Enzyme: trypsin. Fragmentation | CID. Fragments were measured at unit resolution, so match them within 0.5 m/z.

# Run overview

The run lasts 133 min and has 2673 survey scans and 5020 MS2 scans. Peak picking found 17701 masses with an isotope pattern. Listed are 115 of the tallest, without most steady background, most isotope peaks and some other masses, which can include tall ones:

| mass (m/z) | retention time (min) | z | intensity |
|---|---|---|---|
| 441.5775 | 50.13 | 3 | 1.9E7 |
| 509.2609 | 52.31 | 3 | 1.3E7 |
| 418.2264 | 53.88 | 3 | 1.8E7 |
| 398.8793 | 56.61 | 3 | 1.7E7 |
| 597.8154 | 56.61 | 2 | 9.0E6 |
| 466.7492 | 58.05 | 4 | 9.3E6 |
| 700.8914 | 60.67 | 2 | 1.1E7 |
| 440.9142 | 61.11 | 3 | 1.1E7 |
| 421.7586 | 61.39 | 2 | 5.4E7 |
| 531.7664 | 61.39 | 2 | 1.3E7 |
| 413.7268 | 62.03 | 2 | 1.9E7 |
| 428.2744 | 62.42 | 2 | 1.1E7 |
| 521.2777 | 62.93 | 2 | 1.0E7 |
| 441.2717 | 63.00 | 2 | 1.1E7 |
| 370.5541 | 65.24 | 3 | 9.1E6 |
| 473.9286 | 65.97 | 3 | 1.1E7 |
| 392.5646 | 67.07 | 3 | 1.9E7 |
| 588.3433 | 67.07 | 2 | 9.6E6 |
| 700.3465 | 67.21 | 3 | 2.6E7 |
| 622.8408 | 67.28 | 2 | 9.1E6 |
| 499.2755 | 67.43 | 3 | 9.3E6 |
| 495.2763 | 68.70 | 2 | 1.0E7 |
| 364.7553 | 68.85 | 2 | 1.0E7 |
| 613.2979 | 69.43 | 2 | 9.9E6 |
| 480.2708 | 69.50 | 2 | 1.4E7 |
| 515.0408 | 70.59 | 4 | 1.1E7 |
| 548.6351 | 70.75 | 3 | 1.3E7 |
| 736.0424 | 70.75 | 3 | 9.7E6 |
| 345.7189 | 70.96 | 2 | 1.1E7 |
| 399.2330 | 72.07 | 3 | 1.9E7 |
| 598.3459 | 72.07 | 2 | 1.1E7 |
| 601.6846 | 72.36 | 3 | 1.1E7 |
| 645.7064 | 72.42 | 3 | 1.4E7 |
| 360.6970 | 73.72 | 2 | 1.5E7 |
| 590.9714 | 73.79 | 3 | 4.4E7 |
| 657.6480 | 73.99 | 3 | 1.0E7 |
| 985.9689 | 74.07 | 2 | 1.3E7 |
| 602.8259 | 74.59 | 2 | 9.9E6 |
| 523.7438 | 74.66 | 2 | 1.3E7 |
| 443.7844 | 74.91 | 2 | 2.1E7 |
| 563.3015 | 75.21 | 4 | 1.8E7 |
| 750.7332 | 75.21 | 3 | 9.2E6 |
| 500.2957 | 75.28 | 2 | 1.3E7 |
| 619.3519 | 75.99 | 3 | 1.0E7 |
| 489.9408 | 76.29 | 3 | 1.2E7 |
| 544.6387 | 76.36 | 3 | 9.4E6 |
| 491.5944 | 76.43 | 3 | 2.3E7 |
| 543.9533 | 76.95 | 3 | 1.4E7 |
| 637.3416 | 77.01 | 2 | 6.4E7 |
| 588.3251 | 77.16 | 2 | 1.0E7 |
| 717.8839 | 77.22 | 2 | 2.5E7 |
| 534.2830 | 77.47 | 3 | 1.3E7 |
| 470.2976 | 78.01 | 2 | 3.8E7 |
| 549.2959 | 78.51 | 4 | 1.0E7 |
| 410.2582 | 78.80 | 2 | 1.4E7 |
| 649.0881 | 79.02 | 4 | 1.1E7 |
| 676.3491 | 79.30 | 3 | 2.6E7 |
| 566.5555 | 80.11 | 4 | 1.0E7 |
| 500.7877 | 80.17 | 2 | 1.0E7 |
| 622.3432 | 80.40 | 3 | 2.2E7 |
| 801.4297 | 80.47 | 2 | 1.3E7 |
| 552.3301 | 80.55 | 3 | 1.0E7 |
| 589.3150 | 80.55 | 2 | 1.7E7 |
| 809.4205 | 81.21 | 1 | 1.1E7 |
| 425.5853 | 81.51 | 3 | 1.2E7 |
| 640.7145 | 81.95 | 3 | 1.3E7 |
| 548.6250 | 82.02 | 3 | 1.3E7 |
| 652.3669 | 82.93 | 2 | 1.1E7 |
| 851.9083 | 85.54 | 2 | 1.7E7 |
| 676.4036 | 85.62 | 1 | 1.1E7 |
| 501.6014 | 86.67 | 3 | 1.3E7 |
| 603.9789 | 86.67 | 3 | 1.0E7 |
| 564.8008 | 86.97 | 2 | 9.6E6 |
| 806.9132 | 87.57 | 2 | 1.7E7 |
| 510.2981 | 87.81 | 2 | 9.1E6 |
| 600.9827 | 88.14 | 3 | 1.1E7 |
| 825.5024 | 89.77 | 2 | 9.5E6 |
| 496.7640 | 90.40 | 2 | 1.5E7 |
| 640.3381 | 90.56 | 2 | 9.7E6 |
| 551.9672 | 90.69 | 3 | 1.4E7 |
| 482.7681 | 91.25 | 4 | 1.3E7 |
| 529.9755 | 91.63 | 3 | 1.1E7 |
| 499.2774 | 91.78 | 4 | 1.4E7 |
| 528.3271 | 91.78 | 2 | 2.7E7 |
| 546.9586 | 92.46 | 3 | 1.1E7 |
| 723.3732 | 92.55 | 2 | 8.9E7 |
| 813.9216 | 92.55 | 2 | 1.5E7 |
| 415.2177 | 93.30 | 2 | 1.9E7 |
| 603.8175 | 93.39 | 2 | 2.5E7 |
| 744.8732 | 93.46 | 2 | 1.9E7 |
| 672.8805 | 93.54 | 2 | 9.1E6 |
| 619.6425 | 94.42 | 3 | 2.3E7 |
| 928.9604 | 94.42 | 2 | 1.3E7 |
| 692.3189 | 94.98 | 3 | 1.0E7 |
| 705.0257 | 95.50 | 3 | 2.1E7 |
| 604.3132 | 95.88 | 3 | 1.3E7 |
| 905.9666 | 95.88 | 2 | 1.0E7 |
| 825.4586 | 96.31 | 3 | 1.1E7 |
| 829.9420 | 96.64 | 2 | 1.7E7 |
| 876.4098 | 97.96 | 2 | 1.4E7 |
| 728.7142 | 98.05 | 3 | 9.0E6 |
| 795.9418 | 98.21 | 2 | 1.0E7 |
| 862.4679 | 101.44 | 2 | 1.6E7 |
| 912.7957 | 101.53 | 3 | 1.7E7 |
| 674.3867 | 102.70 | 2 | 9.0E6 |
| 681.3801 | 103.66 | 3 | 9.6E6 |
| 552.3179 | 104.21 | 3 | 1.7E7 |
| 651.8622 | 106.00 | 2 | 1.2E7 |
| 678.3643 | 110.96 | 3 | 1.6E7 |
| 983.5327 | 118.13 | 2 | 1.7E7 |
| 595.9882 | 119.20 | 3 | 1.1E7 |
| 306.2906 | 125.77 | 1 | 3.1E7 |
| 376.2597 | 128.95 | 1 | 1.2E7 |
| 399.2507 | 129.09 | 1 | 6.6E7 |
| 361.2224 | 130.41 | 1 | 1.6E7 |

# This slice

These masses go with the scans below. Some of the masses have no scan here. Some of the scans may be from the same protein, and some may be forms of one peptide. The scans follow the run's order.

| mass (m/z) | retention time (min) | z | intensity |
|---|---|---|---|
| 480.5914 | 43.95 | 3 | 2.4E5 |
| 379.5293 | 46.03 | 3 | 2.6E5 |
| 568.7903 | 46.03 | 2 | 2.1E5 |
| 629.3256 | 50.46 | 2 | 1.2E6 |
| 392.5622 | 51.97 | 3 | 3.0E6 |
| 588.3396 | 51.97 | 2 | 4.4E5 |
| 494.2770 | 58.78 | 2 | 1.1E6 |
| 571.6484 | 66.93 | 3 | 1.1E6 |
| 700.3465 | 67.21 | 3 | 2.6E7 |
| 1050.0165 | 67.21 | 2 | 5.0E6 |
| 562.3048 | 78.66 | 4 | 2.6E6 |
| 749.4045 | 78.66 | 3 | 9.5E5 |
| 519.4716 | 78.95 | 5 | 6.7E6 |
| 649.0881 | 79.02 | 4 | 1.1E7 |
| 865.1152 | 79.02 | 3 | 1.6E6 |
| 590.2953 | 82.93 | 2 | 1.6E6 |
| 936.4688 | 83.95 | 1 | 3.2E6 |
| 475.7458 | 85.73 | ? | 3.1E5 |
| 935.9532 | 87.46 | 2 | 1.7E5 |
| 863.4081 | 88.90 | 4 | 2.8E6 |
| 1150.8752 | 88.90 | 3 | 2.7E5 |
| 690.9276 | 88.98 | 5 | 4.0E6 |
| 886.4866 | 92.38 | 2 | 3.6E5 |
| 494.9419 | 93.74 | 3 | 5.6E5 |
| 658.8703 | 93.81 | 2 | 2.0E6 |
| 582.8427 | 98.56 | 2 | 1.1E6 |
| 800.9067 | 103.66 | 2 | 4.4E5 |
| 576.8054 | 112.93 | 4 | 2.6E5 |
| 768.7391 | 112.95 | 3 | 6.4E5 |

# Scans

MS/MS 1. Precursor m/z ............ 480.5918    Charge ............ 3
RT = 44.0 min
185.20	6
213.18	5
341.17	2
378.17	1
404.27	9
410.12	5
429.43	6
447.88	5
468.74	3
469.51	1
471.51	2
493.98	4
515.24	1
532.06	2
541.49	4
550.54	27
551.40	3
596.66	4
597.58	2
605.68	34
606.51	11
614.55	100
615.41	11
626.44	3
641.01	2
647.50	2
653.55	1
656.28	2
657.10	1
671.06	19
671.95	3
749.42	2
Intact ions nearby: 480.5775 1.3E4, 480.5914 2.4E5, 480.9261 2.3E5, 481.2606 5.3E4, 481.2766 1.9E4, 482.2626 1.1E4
Peak identities: 429.43 y8++, 493.98 y9++ +E, 550.54 y10++ +L, 614.55 y11++ +Q, 410.12 y11+++, 671.06 y12++ +L, 447.88 y12+++, 213.18 b2 +VL, 647.50 b12++, 185.20 a2, 404.27 y11-H2O+++ or y11-NH3+++, 605.68 y11-H2O++ or y11-NH3++
Possible peptides: {"VLQLERGEHSGSK": "99%"}

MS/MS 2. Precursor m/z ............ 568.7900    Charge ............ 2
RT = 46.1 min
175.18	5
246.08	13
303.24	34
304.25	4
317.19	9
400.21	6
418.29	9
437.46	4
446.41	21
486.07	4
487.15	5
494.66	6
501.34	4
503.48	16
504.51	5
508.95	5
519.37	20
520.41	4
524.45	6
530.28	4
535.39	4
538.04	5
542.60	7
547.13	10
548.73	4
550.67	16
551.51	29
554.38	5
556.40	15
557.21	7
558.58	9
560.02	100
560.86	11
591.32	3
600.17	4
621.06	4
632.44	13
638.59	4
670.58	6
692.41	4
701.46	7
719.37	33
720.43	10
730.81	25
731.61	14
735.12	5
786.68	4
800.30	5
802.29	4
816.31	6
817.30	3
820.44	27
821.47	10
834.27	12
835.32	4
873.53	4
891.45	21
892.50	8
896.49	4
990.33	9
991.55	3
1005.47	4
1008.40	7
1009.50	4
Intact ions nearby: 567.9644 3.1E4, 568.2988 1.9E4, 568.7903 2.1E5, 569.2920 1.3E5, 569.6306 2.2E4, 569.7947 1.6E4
Peak identities: 303.24 y2 +RK, 519.37 y4 +TD, 632.44 y5 +L, 820.44 y7 +TS, 891.45 y8 +A, 446.41 y8++, 1005.47 y9 +N, 503.48 y9++, 246.08 b2 +MN, 317.19 b3 +A, 834.27 b8, 501.34 y4-H2O, 873.53 y8-H2O, 487.15 b5-H2O, 816.31 b8-H2O, 418.29 y3 or b4, 719.37 y6 or b7, 560.02 precursor-H2O++, 520.41 y4 isotope, 821.47 y7 isotope, 835.32 b8 isotope, 892.50 y8 isotope
Possible peptides: {"MNATSLTDRK": "99%"}

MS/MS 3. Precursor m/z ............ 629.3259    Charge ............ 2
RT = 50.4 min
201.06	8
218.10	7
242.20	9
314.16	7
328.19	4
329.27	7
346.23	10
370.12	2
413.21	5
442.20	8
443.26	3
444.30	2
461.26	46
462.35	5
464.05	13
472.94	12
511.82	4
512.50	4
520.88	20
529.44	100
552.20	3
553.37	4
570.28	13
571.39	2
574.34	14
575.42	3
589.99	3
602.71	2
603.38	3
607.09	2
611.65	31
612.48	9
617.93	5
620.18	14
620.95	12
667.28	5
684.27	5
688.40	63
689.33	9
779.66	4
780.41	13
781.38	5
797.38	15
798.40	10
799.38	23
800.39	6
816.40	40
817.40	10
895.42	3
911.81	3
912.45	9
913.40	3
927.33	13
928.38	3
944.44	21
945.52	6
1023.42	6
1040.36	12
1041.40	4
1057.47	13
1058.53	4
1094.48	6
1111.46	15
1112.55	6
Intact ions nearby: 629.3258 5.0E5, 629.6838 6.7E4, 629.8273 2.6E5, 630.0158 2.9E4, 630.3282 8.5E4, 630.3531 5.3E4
Peak identities: 218.10 y2 +AK, 346.23 y3 +Q, 461.26 y4 +D, 574.34 y5 +L, 688.40 y6 +N, 816.40 y7 +Q, 944.44 y8 +Q, 472.94 y8++, 1057.47 y9 +L, 529.44 y9++, 314.16 b3 +AEL, 442.20 b4 +Q, 570.28 b5 +Q, 684.27 b6 +N, 797.38 b7 +L, 912.45 b8 +D, 1040.36 b9 +Q, 1111.46 b10 +A, 328.19 y3-H2O, 799.38 y7-NH3, 552.20 b5-H2O, 553.37 b5-NH3, 667.28 b6-NH3, 780.41 b7-NH3, 895.42 b8-NH3, 1023.42 b9-NH3, 1094.48 b10-NH3, 620.18 precursor-H2O++, 462.35 y4 isotope, 571.39 b5 isotope, 575.42 y5 isotope, 689.33 y6 isotope, 781.38 b7-NH3 isotope, 800.39 y7-NH3 isotope, 817.40 y7 isotope, 913.40 b8 isotope, 945.52 y8 isotope, 1041.40 b9 isotope, 1058.53 y9 isotope, 1112.55 b10 isotope
Possible peptides: {"AELQQNLDQAK": "99%"}

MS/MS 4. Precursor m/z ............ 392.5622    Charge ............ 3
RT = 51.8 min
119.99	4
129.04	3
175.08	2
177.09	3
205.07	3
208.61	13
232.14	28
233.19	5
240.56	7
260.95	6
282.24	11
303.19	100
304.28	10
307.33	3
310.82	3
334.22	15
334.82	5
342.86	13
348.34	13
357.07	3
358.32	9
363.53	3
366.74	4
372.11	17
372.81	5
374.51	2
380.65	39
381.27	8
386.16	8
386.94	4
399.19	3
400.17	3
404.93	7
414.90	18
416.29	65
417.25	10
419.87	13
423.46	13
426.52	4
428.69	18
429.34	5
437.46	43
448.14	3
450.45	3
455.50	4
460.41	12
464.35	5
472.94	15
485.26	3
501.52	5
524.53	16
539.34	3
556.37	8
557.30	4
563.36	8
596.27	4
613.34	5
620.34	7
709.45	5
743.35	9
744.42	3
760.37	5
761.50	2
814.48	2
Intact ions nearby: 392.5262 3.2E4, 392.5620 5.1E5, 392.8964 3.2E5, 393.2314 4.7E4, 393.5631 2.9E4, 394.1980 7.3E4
Peak identities: 175.08 y1 +R, 232.14 y2 +G, 303.19 y3 +A, 416.29 y4 +I, 208.61 y4++, 563.36 y5 +F, 282.24 y5++, 620.34 y6 +G, 310.82 y6++, 460.41 y9++ +PMA, 524.53 y10++ +K, 485.26 b4, 556.37 b5 +A, 613.34 b6 +G, 307.33 b6++, 760.37 b7 +F, 380.65 b7++, 437.46 b8++ +I, 472.94 b9++ +A, 501.52 b10++ +G, 417.25 y4 isotope, 557.30 b5 isotope, 761.50 b7 isotope
Possible peptides: {"KKPMAGFIAGR": "99%"}

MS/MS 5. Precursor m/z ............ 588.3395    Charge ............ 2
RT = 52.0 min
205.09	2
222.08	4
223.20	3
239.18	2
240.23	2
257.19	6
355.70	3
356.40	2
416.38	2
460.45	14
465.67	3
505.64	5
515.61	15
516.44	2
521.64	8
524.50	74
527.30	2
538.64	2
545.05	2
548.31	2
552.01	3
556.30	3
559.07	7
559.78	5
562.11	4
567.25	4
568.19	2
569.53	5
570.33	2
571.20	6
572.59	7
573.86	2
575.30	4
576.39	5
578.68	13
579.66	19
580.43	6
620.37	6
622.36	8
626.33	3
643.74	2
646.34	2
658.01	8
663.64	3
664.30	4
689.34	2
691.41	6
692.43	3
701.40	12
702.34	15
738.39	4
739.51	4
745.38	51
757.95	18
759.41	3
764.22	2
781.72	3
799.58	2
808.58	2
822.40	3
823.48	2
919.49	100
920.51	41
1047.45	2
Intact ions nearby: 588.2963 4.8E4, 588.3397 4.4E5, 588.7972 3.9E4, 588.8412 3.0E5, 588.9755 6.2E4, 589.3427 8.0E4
Same neutral mass as scan 4, in a different charge state and at about the same time. Recurring here: that scan's b5, y6, y9++ and y10++.
Peak identities: 620.37 y6, 691.41 y7 +A, 822.40 y8 +M, 919.49 y9 +P, 460.45 y9++, 1047.45 y10 +K, 524.50 y10++, 257.19 b2 +KK, 556.30 b5 +PMA, 240.23 b2-NH3, 579.66 precursor-H2O++, 692.43 y7 isotope, 823.48 y8 isotope, 920.51 y9 isotope
Possible peptides: {"KKPMAGFIAGR": "99%"}

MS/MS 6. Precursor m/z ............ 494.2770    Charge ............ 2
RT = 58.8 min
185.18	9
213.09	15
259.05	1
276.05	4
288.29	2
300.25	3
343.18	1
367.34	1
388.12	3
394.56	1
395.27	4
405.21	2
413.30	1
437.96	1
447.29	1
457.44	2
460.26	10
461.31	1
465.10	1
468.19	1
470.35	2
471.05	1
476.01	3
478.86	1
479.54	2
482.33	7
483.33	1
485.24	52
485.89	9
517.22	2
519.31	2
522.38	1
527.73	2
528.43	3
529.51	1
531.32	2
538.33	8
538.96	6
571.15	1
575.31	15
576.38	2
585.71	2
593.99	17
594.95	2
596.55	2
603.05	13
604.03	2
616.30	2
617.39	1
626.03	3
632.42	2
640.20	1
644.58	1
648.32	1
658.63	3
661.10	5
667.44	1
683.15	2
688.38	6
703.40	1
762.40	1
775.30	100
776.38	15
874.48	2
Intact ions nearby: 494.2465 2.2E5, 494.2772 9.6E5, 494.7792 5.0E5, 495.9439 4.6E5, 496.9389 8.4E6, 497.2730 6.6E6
Peak identities: 460.26 y4, 575.31 y5 +D, 688.38 y6 +I, 775.30 y7 +S, 213.09 b2 +IV, 300.25 b3 +S, 528.43 b5 +ID, 395.27 b4-H2O, 185.18 a2, 485.24 precursor-H2O++, 461.31 y4 isotope, 529.51 b5 isotope, 576.38 y5 isotope, 776.38 y7 isotope
Possible peptides: {"IVSIDPTSR": "99%"}

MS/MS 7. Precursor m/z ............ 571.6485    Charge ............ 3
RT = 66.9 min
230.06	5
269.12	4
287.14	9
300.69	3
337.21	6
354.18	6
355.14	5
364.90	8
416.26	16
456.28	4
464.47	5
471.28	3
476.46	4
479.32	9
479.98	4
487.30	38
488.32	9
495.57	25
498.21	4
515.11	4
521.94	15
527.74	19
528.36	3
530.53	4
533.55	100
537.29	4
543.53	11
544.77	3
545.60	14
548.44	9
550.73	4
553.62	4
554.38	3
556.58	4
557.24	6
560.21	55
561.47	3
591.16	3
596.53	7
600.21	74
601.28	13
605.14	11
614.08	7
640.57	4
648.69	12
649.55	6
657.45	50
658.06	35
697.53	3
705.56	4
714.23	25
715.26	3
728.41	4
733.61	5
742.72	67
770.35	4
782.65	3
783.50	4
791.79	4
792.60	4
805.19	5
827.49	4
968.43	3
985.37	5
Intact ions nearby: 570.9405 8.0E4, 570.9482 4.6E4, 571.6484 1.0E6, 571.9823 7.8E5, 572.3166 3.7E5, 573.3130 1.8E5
Peak identities: 416.26 y3 +LQR, 487.30 y4 +A, 728.41 y6 +KL, 479.32 y8++ +ND, 543.53 y9++ +K, 657.45 y11++ +DL, 714.23 y12++ +I, 742.72 y13++ +G, 495.57 y13+++, 533.55 y14+++ +N, 230.06 b2 +DN, 287.14 b3 +G, 515.11 b5 +ID, 985.37 b9, 557.24 b10++ +K, 269.12 b3-H2O, 498.21 b5-NH3, 548.44 b10-H2O++, 600.21 y5 or y10++, 488.32 y4 isotope
Possible peptides: {"DNGIDLKNDKLALQR": "99%"}

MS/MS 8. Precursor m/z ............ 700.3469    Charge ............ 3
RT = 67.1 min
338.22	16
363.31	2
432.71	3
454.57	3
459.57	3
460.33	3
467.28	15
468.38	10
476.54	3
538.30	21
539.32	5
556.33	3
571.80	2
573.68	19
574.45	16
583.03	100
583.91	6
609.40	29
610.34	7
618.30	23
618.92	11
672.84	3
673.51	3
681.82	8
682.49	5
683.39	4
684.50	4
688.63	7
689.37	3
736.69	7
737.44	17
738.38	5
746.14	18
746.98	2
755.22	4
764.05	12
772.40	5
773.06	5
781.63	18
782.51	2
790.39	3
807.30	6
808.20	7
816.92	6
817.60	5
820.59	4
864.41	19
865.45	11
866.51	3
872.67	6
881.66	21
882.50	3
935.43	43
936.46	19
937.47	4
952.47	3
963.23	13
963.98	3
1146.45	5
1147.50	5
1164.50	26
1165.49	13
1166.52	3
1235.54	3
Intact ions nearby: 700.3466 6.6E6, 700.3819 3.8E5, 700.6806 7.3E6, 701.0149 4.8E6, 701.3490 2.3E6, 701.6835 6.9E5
Peak identities: 338.22 y2 +YR, 467.28 y3 +E, 538.30 y4 +A, 609.40 y5 +A, 737.44 y6 +Q, 952.47 y8 +SQ, 1164.50 y10 +PD, 583.03 y10++, 1235.54 y11 +A, 764.05 y13++ +QY, 820.59 y14++ +I, 460.33 b4, 864.41 b7 +IQY, 935.43 b8 +A, 746.14 b13++, 781.63 b14++ +A, 816.92 b15++ +A, 881.66 b16++ +E, 963.23 b17++ +Y, 556.33 b5-NH3, 618.30 y11++ or b11++, 539.32 y4 isotope, 610.34 y5 isotope, 738.38 y6 isotope, 936.46 b8 isotope, 1165.49 y10 isotope
Possible peptides: {"KMTVIQYAPDSQQAAEYR": "99%"}

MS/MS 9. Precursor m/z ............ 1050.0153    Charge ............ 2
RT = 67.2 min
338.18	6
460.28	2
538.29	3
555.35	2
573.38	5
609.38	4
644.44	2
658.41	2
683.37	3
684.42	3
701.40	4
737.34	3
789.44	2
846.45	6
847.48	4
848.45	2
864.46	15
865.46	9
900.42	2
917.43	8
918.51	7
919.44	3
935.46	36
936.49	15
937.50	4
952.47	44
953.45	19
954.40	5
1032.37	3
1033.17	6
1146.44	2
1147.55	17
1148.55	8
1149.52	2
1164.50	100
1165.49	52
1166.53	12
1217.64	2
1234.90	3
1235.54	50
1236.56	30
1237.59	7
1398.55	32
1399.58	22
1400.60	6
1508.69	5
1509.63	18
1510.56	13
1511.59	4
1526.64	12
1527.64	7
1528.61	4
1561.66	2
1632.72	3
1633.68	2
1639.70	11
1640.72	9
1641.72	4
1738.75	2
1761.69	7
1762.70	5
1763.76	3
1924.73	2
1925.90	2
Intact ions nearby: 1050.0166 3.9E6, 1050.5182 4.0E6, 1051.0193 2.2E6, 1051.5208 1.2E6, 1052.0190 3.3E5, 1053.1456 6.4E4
The same neutral mass as scan 8, in a different charge state and at about the same time. Recurring here: scan 8's b7, b8, y2, y4, y6, y8, y10 and y11.
Peak identities: 338.18 y2 +YR, 538.29 y4 +AE, 737.34 y6 +QA, 952.47 y8 +SQ, 1164.50 y10 +PD, 1235.54 y11 +A, 1398.55 y12 +Y, 1526.64 y13 +Q, 1639.70 y14 +I, 1738.75 y15 +V, 460.28 b4, 573.38 b5 +I, 701.40 b6 +Q, 864.46 b7 +Y, 935.46 b8 +A, 1147.55 b10 +PD, 1561.66 b14, 1632.72 b15 +A, 1761.69 b16 +E, 1146.44 y10-H2O, 1508.69 y13-H2O, 1509.63 y13-NH3, 555.35 b5-H2O, 683.37 b6-H2O, 846.45 b7-H2O, 917.43 b8-H2O, 936.49 b8 isotope, 953.45 y8 isotope, 1148.55 b10 isotope, 1165.49 y10 isotope, 1236.56 y11 isotope, 1399.58 y12 isotope, 1510.56 y13-NH3 isotope, 1527.64 y13 isotope, 1633.68 b15 isotope, 1640.72 y14 isotope, 1762.70 b16 isotope
Possible peptides: {"KMTVIQYAPDSQQAAEYR": "99%"}

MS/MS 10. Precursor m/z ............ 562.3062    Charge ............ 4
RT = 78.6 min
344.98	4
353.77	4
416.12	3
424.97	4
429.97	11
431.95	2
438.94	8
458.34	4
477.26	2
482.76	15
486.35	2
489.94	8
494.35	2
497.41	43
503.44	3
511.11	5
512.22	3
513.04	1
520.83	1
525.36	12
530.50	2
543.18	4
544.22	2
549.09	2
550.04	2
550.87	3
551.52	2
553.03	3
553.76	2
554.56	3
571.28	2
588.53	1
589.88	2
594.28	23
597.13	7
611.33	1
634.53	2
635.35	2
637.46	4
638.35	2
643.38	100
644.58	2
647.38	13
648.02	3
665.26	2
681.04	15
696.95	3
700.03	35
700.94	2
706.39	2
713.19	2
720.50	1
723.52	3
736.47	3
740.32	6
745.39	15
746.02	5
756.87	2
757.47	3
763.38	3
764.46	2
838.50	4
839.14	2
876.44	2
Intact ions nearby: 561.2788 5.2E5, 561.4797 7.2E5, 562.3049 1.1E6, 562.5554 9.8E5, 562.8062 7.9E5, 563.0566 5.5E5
Peak identities: 489.94 y9++, 525.36 y10++ +A, 589.88 y11++ +E, 647.38 y12++ +D, 696.95 y13++ +V, 745.39 y14++ +P, 497.41 y14+++, 838.50 y16++ +GE, 458.34 b4, 571.28 b5 +I, 757.47 b7 +GE, 594.28 y5-H2O
Possible peptides: {"IMNVIGEPVDEAGPLVTAHKR": "90%"}

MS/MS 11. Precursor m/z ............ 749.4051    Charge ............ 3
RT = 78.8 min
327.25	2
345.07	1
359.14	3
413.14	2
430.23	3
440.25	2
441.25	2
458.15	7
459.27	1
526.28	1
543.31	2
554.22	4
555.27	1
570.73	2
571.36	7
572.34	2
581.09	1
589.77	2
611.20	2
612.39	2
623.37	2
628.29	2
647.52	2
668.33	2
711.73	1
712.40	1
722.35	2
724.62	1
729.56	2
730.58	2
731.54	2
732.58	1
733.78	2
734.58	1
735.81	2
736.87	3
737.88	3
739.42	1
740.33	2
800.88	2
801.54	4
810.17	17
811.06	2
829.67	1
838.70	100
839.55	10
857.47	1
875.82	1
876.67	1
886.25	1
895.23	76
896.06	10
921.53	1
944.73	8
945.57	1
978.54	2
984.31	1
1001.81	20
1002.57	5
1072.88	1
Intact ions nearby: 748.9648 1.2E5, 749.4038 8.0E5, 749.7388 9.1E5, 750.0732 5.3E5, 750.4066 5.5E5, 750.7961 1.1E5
The same neutral mass as scan 10, in a different charge state and at about the same time. Shared peaks include that scan's b4, b5 and y16++.
Peak identities: 810.17 y15++, 838.70 y16++ +G, 895.23 y17++ +I, 944.73 y18++ +V, 1001.81 y19++ +N, 359.14 b3 +IMN, 458.15 b4 +V, 571.36 b5 +I, 628.29 b6 +G, 800.88 y15-H2O++, 441.25 b4-NH3, 554.22 b5-NH3, 611.20 b6-NH3, 740.33 b7-NH3, 430.23 a4, 459.27 b4 isotope, 555.27 b5-NH3 isotope, 572.34 b5 isotope
Possible peptides: {"IMNVIGEPVDEAGPLVTAHKR": "99%"}

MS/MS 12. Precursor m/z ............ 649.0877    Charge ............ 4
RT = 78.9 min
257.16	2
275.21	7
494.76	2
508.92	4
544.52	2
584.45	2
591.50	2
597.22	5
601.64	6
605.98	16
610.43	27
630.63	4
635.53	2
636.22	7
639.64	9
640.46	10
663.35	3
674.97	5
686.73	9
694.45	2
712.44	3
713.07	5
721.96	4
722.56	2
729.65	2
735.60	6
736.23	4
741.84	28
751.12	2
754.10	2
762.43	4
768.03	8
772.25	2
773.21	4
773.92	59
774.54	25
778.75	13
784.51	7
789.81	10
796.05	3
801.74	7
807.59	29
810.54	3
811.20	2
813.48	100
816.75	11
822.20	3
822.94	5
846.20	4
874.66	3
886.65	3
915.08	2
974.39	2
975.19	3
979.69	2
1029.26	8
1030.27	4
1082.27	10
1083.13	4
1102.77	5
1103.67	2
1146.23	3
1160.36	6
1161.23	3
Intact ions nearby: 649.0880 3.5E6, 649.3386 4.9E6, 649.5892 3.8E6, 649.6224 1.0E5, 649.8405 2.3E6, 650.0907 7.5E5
Peak identities: 275.21 y2 +KK, 639.64 y10++, 754.10 y12++ +ND, 789.81 y13++ +A, 610.43 y15+++ +HI, 813.48 y21+++, 979.69 b18++, 1029.26 b19++ +V, 686.73 b19+++, 773.92 b21+++ +FD, 816.75 b22+++ +K, 257.16 y2-H2O, 741.84 b15-H2O++ or y19+++
Possible peptides: {"GVSQSLGHHIANDAIRDWVFDKK": "99%"}

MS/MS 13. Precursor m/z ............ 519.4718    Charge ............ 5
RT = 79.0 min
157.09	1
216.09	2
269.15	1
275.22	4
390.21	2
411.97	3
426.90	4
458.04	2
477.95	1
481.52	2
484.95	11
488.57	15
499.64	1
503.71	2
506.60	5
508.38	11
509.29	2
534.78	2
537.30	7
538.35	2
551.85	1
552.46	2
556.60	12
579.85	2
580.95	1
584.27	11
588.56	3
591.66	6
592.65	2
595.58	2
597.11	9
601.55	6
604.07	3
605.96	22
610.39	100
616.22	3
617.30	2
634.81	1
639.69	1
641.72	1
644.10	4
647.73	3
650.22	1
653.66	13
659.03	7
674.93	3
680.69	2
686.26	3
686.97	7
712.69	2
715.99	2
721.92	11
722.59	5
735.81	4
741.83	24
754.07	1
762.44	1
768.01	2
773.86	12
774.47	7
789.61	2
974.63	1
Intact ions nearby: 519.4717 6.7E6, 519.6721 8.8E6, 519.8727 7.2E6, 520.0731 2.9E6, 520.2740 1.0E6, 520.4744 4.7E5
The same neutral mass as scan 12, at another charge and at about the same time. Shared peaks include scan 12's b21+++, y2 and y15+++.
Peak identities: 275.22 y2 +KK, 537.30 y4 +FD, 411.97 y6++ +WV, 610.39 y15+++, 601.55 b12++, 659.03 b13++ +D, 653.66 b18+++, 773.86 b21+++ +VFD, 741.83 b15-H2O++ or y19+++, 538.35 y4 isotope
Possible peptides: {"GVSQSLGHHIANDAIRDWVFDKK": "99%"}

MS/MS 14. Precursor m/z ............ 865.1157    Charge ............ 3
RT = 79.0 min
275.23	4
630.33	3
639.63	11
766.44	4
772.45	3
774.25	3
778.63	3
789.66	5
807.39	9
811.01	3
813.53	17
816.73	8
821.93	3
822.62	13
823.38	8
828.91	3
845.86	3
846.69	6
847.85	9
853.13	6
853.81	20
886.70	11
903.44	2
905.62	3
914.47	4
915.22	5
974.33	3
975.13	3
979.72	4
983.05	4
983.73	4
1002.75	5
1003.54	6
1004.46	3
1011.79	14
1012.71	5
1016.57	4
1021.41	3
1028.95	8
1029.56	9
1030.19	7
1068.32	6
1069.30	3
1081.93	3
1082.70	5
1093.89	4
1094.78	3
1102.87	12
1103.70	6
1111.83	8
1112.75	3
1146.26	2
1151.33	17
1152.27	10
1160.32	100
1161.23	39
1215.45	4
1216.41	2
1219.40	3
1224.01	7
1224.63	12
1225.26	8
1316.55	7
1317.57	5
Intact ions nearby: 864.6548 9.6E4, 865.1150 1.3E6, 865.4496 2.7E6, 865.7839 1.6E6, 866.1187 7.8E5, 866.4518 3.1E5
The same neutral mass as scan 12, in a different charge state and at about the same time. The peaks in common include scan 12's b18++, b22+++, y2, y10++, y13++ and y21+++.
Peak identities: 275.23 y2 +KK, 822.62 y6, 639.63 y10++, 789.66 y13++ +AND, 914.47 y15++ +HI, 983.05 y16++ +H, 1011.79 y17++ +G, 1068.32 y18++ +L, 1111.83 y19++ +S, 1219.40 y21++ +SQ, 813.53 y21+++, 766.44 b8, 903.44 b9 +H, 1016.57 b10 +I, 1316.55 b13 +AND, 828.91 b16++ +AIR, 886.70 b17++ +D, 979.72 b18++ +W, 1160.32 b21++ +VFD, 816.73 b22+++ +K, 1151.33 b21-H2O++, 1102.87 b20++ or y19-H2O++, 1317.57 b13 isotope
Possible peptides: {"GVSQSLGHHIANDAIRDWVFDKK": "99%"}

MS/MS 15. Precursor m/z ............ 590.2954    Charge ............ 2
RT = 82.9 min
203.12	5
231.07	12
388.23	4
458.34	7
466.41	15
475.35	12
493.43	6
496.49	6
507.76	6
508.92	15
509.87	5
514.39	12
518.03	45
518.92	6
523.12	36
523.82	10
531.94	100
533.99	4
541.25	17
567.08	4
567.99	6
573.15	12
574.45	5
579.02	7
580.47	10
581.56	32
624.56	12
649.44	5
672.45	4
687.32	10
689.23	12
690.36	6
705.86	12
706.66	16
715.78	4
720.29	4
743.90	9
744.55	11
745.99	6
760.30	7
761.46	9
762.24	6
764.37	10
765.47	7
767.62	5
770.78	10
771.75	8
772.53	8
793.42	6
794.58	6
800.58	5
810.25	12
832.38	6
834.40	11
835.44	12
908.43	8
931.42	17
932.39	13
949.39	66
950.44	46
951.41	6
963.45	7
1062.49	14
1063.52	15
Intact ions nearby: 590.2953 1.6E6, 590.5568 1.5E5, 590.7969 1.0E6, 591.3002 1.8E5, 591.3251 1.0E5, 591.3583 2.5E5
Peak identities: 649.44 y5, 764.37 y6 +D, 835.44 y7 +A, 541.25 y9++ +MN, 687.32 b6, 834.40 b7 +F, 1062.49 b9 +DL, 1063.52 y9-NH3, 203.12 a2, 388.23 a4, 231.07 b2 or y2, 466.41 y8-H2O++ or b8-H2O++, 475.35 y8++ or b8++, 531.94 b9++ or y9-H2O++, 931.42 b8-H2O or y8-H2O, 949.39 y8 or b8, 581.56 precursor-H2O++
Possible peptides: {"VMNADRFDLV": "99%"}

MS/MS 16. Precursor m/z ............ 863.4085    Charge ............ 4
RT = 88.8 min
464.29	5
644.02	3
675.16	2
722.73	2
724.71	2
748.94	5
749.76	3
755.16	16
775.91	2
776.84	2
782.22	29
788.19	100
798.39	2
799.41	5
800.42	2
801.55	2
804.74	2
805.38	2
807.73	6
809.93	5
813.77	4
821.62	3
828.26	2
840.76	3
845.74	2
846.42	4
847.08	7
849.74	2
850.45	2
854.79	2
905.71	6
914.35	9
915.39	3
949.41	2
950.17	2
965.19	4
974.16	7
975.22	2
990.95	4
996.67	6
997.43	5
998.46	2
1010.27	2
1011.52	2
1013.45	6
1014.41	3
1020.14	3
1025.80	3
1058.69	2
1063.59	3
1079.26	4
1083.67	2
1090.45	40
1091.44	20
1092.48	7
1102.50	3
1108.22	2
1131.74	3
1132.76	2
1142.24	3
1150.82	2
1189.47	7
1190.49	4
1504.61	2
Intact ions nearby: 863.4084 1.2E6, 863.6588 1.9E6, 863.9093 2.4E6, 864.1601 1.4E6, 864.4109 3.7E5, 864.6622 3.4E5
Peak identities: 464.29 y4, 799.41 y7 +GYD, 914.35 y8 +D, 1013.45 y9 +V, 974.16 y18++, 1131.74 y21++ +PFA, 755.16 y21+++, 788.19 y22+++ +V, 828.26 b8, 1090.45 b10 +FD, 1189.47 b11 +V, 915.39 y8 isotope, 1014.41 y9 isotope, 1091.44 b10 isotope, 1190.49 b11 isotope
Possible peptides: {"SEGSVPRDFDVPFAHTPAFVGSHVDGYDSMVK": "99%"}

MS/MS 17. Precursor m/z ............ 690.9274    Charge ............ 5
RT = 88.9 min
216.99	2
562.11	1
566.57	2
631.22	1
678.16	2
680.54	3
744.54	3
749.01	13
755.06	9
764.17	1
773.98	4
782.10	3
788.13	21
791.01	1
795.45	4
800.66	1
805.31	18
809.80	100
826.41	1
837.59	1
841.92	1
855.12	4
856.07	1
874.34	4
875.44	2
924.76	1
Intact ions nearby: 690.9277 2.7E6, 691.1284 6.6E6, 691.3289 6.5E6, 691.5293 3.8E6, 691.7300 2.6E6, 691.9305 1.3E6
Peak identities: 855.12 y16++, 755.06 y21+++, 788.13 y22+++ +V, 749.01 y21-H2O+++
Possible peptides: {"SEGSVPRDFDVPFAHTPAFVGSHVDGYDSMVK": "60%"}

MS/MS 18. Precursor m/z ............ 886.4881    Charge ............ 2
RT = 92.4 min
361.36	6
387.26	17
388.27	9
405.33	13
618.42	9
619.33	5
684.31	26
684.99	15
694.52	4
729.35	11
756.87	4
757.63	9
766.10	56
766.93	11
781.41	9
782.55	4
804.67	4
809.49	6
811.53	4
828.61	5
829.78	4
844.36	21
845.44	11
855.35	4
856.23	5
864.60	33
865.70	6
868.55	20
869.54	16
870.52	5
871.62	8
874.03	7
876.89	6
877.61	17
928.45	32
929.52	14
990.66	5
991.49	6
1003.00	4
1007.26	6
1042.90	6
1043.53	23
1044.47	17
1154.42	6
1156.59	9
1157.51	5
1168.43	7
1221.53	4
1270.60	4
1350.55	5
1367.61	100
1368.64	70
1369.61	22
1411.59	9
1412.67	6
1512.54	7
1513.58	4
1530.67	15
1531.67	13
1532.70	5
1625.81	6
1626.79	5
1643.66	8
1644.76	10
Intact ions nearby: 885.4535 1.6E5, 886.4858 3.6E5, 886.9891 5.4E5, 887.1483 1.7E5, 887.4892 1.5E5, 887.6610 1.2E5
Peak identities: 361.36 y3 +TLK, 618.42 y6 +SGI, 781.41 y7 +Y, 928.45 y8 +F, 1043.53 y9 +D, 1156.59 y10 +I, 1367.61 y12 +PN, 684.31 y12++, 1530.67 y13 +Y, 766.10 y13++, 1643.66 y14 +L, 405.33 b3 +KLY, 729.35 b6 +PNI, 844.36 b7 +D, 991.49 b8 +F, 1154.42 b9 +Y, 1411.59 b12 +SGI, 1350.55 y12-NH3, 387.26 b3-H2O, 877.61 precursor-H2O++, 782.55 y7 isotope, 845.44 b7 isotope, 929.52 y8 isotope, 1044.47 y9 isotope, 1157.51 y10 isotope, 1368.64 y12 isotope, 1412.67 b12 isotope, 1531.67 y13 isotope, 1644.76 y14 isotope
Possible peptides: {"KLYPNIDFYSGITLK": "99%"}

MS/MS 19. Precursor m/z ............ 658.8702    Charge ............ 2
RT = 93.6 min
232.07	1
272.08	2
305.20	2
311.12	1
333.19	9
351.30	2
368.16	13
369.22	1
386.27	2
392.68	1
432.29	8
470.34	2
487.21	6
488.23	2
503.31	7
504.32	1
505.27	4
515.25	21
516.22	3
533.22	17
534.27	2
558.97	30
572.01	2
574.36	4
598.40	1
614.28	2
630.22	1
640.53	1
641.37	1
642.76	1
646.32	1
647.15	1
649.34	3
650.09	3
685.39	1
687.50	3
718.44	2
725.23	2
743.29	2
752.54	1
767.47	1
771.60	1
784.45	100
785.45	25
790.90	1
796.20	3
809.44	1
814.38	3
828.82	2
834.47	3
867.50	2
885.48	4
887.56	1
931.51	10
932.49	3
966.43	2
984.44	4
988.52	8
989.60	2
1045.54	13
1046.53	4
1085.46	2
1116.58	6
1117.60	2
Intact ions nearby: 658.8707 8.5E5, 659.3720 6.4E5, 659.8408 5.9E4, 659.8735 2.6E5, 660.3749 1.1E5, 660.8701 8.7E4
Peak identities: 333.19 y3 +TGR, 432.29 y4 +V, 503.31 y5 +A, 574.36 y6 +A, 687.50 y7 +L, 784.45 y8 +P, 931.51 y9 +F, 988.52 y10 +G, 1045.54 y11 +G, 1116.58 y12 +A, 558.97 y12++, 533.22 b6, 814.38 b9 +PLA, 885.48 b10 +A, 984.44 b11 +V, 368.16 b5-H2O, 515.25 b6-H2O, 867.50 b10-H2O, 505.27 a6, 369.22 b5-H2O isotope, 504.32 y5 isotope, 534.27 b6 isotope, 785.45 y8 isotope, 932.49 y9 isotope, 989.60 y10 isotope, 1046.53 y11 isotope, 1117.60 y12 isotope
Possible peptides: {"SLAGGFPLAAVTGR": "99%"}

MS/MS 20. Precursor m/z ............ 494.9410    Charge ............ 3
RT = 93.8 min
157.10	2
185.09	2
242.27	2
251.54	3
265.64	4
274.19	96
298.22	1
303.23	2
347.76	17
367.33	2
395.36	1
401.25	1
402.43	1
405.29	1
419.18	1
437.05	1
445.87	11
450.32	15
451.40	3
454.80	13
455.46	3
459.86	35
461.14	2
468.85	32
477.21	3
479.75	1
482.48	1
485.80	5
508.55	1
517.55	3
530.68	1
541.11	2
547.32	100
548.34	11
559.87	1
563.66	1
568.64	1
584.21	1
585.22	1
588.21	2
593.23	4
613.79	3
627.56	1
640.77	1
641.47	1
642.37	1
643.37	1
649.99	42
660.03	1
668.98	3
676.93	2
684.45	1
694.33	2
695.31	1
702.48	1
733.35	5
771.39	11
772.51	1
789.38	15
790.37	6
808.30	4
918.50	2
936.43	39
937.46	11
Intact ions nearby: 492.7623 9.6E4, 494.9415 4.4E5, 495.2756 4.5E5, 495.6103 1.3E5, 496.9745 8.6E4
Peak identities: 303.23 y2 +RQ, 450.32 y3 +F, 547.32 y4 +P, 274.19 y4++, 694.33 y5 +F, 347.76 y5++, 593.23 y9++, 649.99 y10++ +L, 185.09 b2 +AL, 789.38 b7, 936.43 b8 +F, 468.85 b8++, 517.55 b9++ +P, 668.98 b11++ +FR, 771.39 b7-H2O, 459.86 b8-H2O++, 157.10 a2, 451.40 y3 isotope, 548.34 y4 isotope, 772.51 b7-H2O isotope, 790.37 b7 isotope, 937.46 b8 isotope
Possible peptides: {"ALLKEFSFPFRQ": "99%"}

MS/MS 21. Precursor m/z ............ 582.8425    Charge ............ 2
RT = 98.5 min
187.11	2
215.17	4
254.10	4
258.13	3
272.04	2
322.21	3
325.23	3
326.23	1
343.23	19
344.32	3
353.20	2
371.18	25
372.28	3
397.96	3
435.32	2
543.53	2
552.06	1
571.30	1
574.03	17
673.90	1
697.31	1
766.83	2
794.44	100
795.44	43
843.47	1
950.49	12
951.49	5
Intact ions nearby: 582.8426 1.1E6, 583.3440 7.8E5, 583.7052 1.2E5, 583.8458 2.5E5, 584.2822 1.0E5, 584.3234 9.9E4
Peak identities: 322.21 y2 +FR, 435.32 y3 +L, 794.44 y6 +PYV, 397.96 y6++, 950.49 y8 +GV, 215.17 b2 +LT, 371.18 b4 +GV, 843.47 b8, 254.10 b3-H2O, 353.20 b4-H2O, 187.11 a2, 343.23 a4, 574.03 precursor-H2O++, 372.28 b4 isotope, 795.44 y6 isotope, 951.49 y8 isotope
Possible peptides: {"LTGVPYVLFR": "99%"}

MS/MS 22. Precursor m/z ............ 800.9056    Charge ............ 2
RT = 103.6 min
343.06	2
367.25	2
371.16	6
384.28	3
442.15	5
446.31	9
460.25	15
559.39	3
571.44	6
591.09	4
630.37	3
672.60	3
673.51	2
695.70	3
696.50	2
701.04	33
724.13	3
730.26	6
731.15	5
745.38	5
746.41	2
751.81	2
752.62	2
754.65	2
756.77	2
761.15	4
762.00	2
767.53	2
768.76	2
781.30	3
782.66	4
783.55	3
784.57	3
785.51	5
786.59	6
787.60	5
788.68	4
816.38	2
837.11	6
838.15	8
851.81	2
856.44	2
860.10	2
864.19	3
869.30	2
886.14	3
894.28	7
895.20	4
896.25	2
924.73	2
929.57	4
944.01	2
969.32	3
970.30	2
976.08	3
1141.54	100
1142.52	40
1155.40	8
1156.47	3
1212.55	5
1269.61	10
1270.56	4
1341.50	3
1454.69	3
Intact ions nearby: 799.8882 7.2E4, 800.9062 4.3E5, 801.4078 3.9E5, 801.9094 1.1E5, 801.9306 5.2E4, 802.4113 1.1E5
Peak identities: 446.31 y3 +WLK, 559.39 y4 +I, 630.37 y5 +A, 745.38 y6 +D, 816.38 y7 +A, 929.57 y8 +L, 1141.54 y10 +PD, 571.44 y10++, 1212.55 y11 +A, 1269.61 y12 +G, 701.04 y13++ +M, 460.25 b5, 856.44 b9, 1155.40 b12 +DAI, 1341.50 b13 +W, 1454.69 b14 +L, 371.16 b4-H2O, 442.15 b5-H2O, 838.15 b9-H2O, 746.41 y6 isotope, 1142.52 y10 isotope, 1156.47 b12 isotope, 1270.56 y12 isotope
Possible peptides: {"AEMGAPDLADAIWLK": "99%"}

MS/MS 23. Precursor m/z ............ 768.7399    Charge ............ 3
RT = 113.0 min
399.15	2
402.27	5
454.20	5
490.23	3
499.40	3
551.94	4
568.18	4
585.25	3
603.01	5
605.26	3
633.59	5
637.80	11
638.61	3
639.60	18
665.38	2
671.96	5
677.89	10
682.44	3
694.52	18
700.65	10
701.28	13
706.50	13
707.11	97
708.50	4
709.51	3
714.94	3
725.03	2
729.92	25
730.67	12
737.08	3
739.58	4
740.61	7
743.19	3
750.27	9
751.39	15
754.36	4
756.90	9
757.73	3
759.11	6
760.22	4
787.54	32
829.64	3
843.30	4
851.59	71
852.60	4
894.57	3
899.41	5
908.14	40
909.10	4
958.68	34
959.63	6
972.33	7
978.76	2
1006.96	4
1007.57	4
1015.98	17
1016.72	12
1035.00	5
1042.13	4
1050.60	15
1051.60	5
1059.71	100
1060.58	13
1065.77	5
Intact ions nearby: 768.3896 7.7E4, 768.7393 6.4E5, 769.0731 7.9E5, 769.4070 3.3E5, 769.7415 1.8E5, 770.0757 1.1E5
Peak identities: 637.80 y11++, 694.52 y12++ +I, 729.92 y13++ +A, 787.54 y14++ +D, 851.59 y15++ +K, 908.14 y16++ +I, 958.68 y17++ +T, 639.60 y17+++, 1015.98 y18++ +D, 1059.71 y19++ +S, 707.11 y19+++, 490.23 b5, 751.39 b15++, 1050.60 y19-H2O++, 585.25 b6-H2O, 677.89 y18+++ or b14-H2O++
Possible peptides: {"SVSDTIKDAIATIGENMNLRR": "99%"}

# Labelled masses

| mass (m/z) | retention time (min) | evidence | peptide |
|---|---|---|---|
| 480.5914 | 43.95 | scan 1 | VLQLERGEHSGSK |
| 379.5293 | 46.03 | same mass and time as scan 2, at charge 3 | MNATSLTDRK |
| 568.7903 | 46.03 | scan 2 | MNATSLTDRK |
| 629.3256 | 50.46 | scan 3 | AELQQNLDQAK |
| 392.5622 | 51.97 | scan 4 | KKPMAGFIAGR |
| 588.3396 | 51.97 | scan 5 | KKPMAGFIAGR |
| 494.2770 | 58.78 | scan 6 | IVSIDPTSR |
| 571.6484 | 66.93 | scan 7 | DNGIDLKNDKLALQR |
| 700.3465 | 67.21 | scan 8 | KMTVIQYAPDSQQAAEYR |
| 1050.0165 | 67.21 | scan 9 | KMTVIQYAPDSQQAAEYR |
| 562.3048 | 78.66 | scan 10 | IMNVIGEPVDEAGPLVTAHKR |
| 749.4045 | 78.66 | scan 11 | IMNVIGEPVDEAGPLVTAHKR |
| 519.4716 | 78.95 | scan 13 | GVSQSLGHHIANDAIRDWVFDKK |
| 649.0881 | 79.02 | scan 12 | GVSQSLGHHIANDAIRDWVFDKK |
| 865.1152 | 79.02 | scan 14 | GVSQSLGHHIANDAIRDWVFDKK |
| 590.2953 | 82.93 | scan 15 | VMNADRFDLV |
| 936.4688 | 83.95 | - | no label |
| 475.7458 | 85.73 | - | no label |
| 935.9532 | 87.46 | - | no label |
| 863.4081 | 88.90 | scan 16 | SEGSVPRDFDVPFAHTPAFVGSHVDGYDSMVK |
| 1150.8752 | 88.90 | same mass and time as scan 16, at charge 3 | SEGSVPRDFDVPFAHTPAFVGSHVDGYDSMVK |
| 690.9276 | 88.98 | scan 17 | SEGSVPRDFDVPFAHTPAFVGSHVDGYDSMVK (uncertain) |
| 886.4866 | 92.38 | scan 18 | KLYPNIDFYSGITLK |
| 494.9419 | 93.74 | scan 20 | ALLKEFSFPFRQ |
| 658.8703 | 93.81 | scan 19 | SLAGGFPLAAVTGR |
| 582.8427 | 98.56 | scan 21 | LTGVPYVLFR |
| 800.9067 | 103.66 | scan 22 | AEMGAPDLADAIWLK |
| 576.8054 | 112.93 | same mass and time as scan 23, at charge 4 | SVSDTIKDAIATIGENMNLRR |
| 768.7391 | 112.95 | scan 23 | SVSDTIKDAIATIGENMNLRR |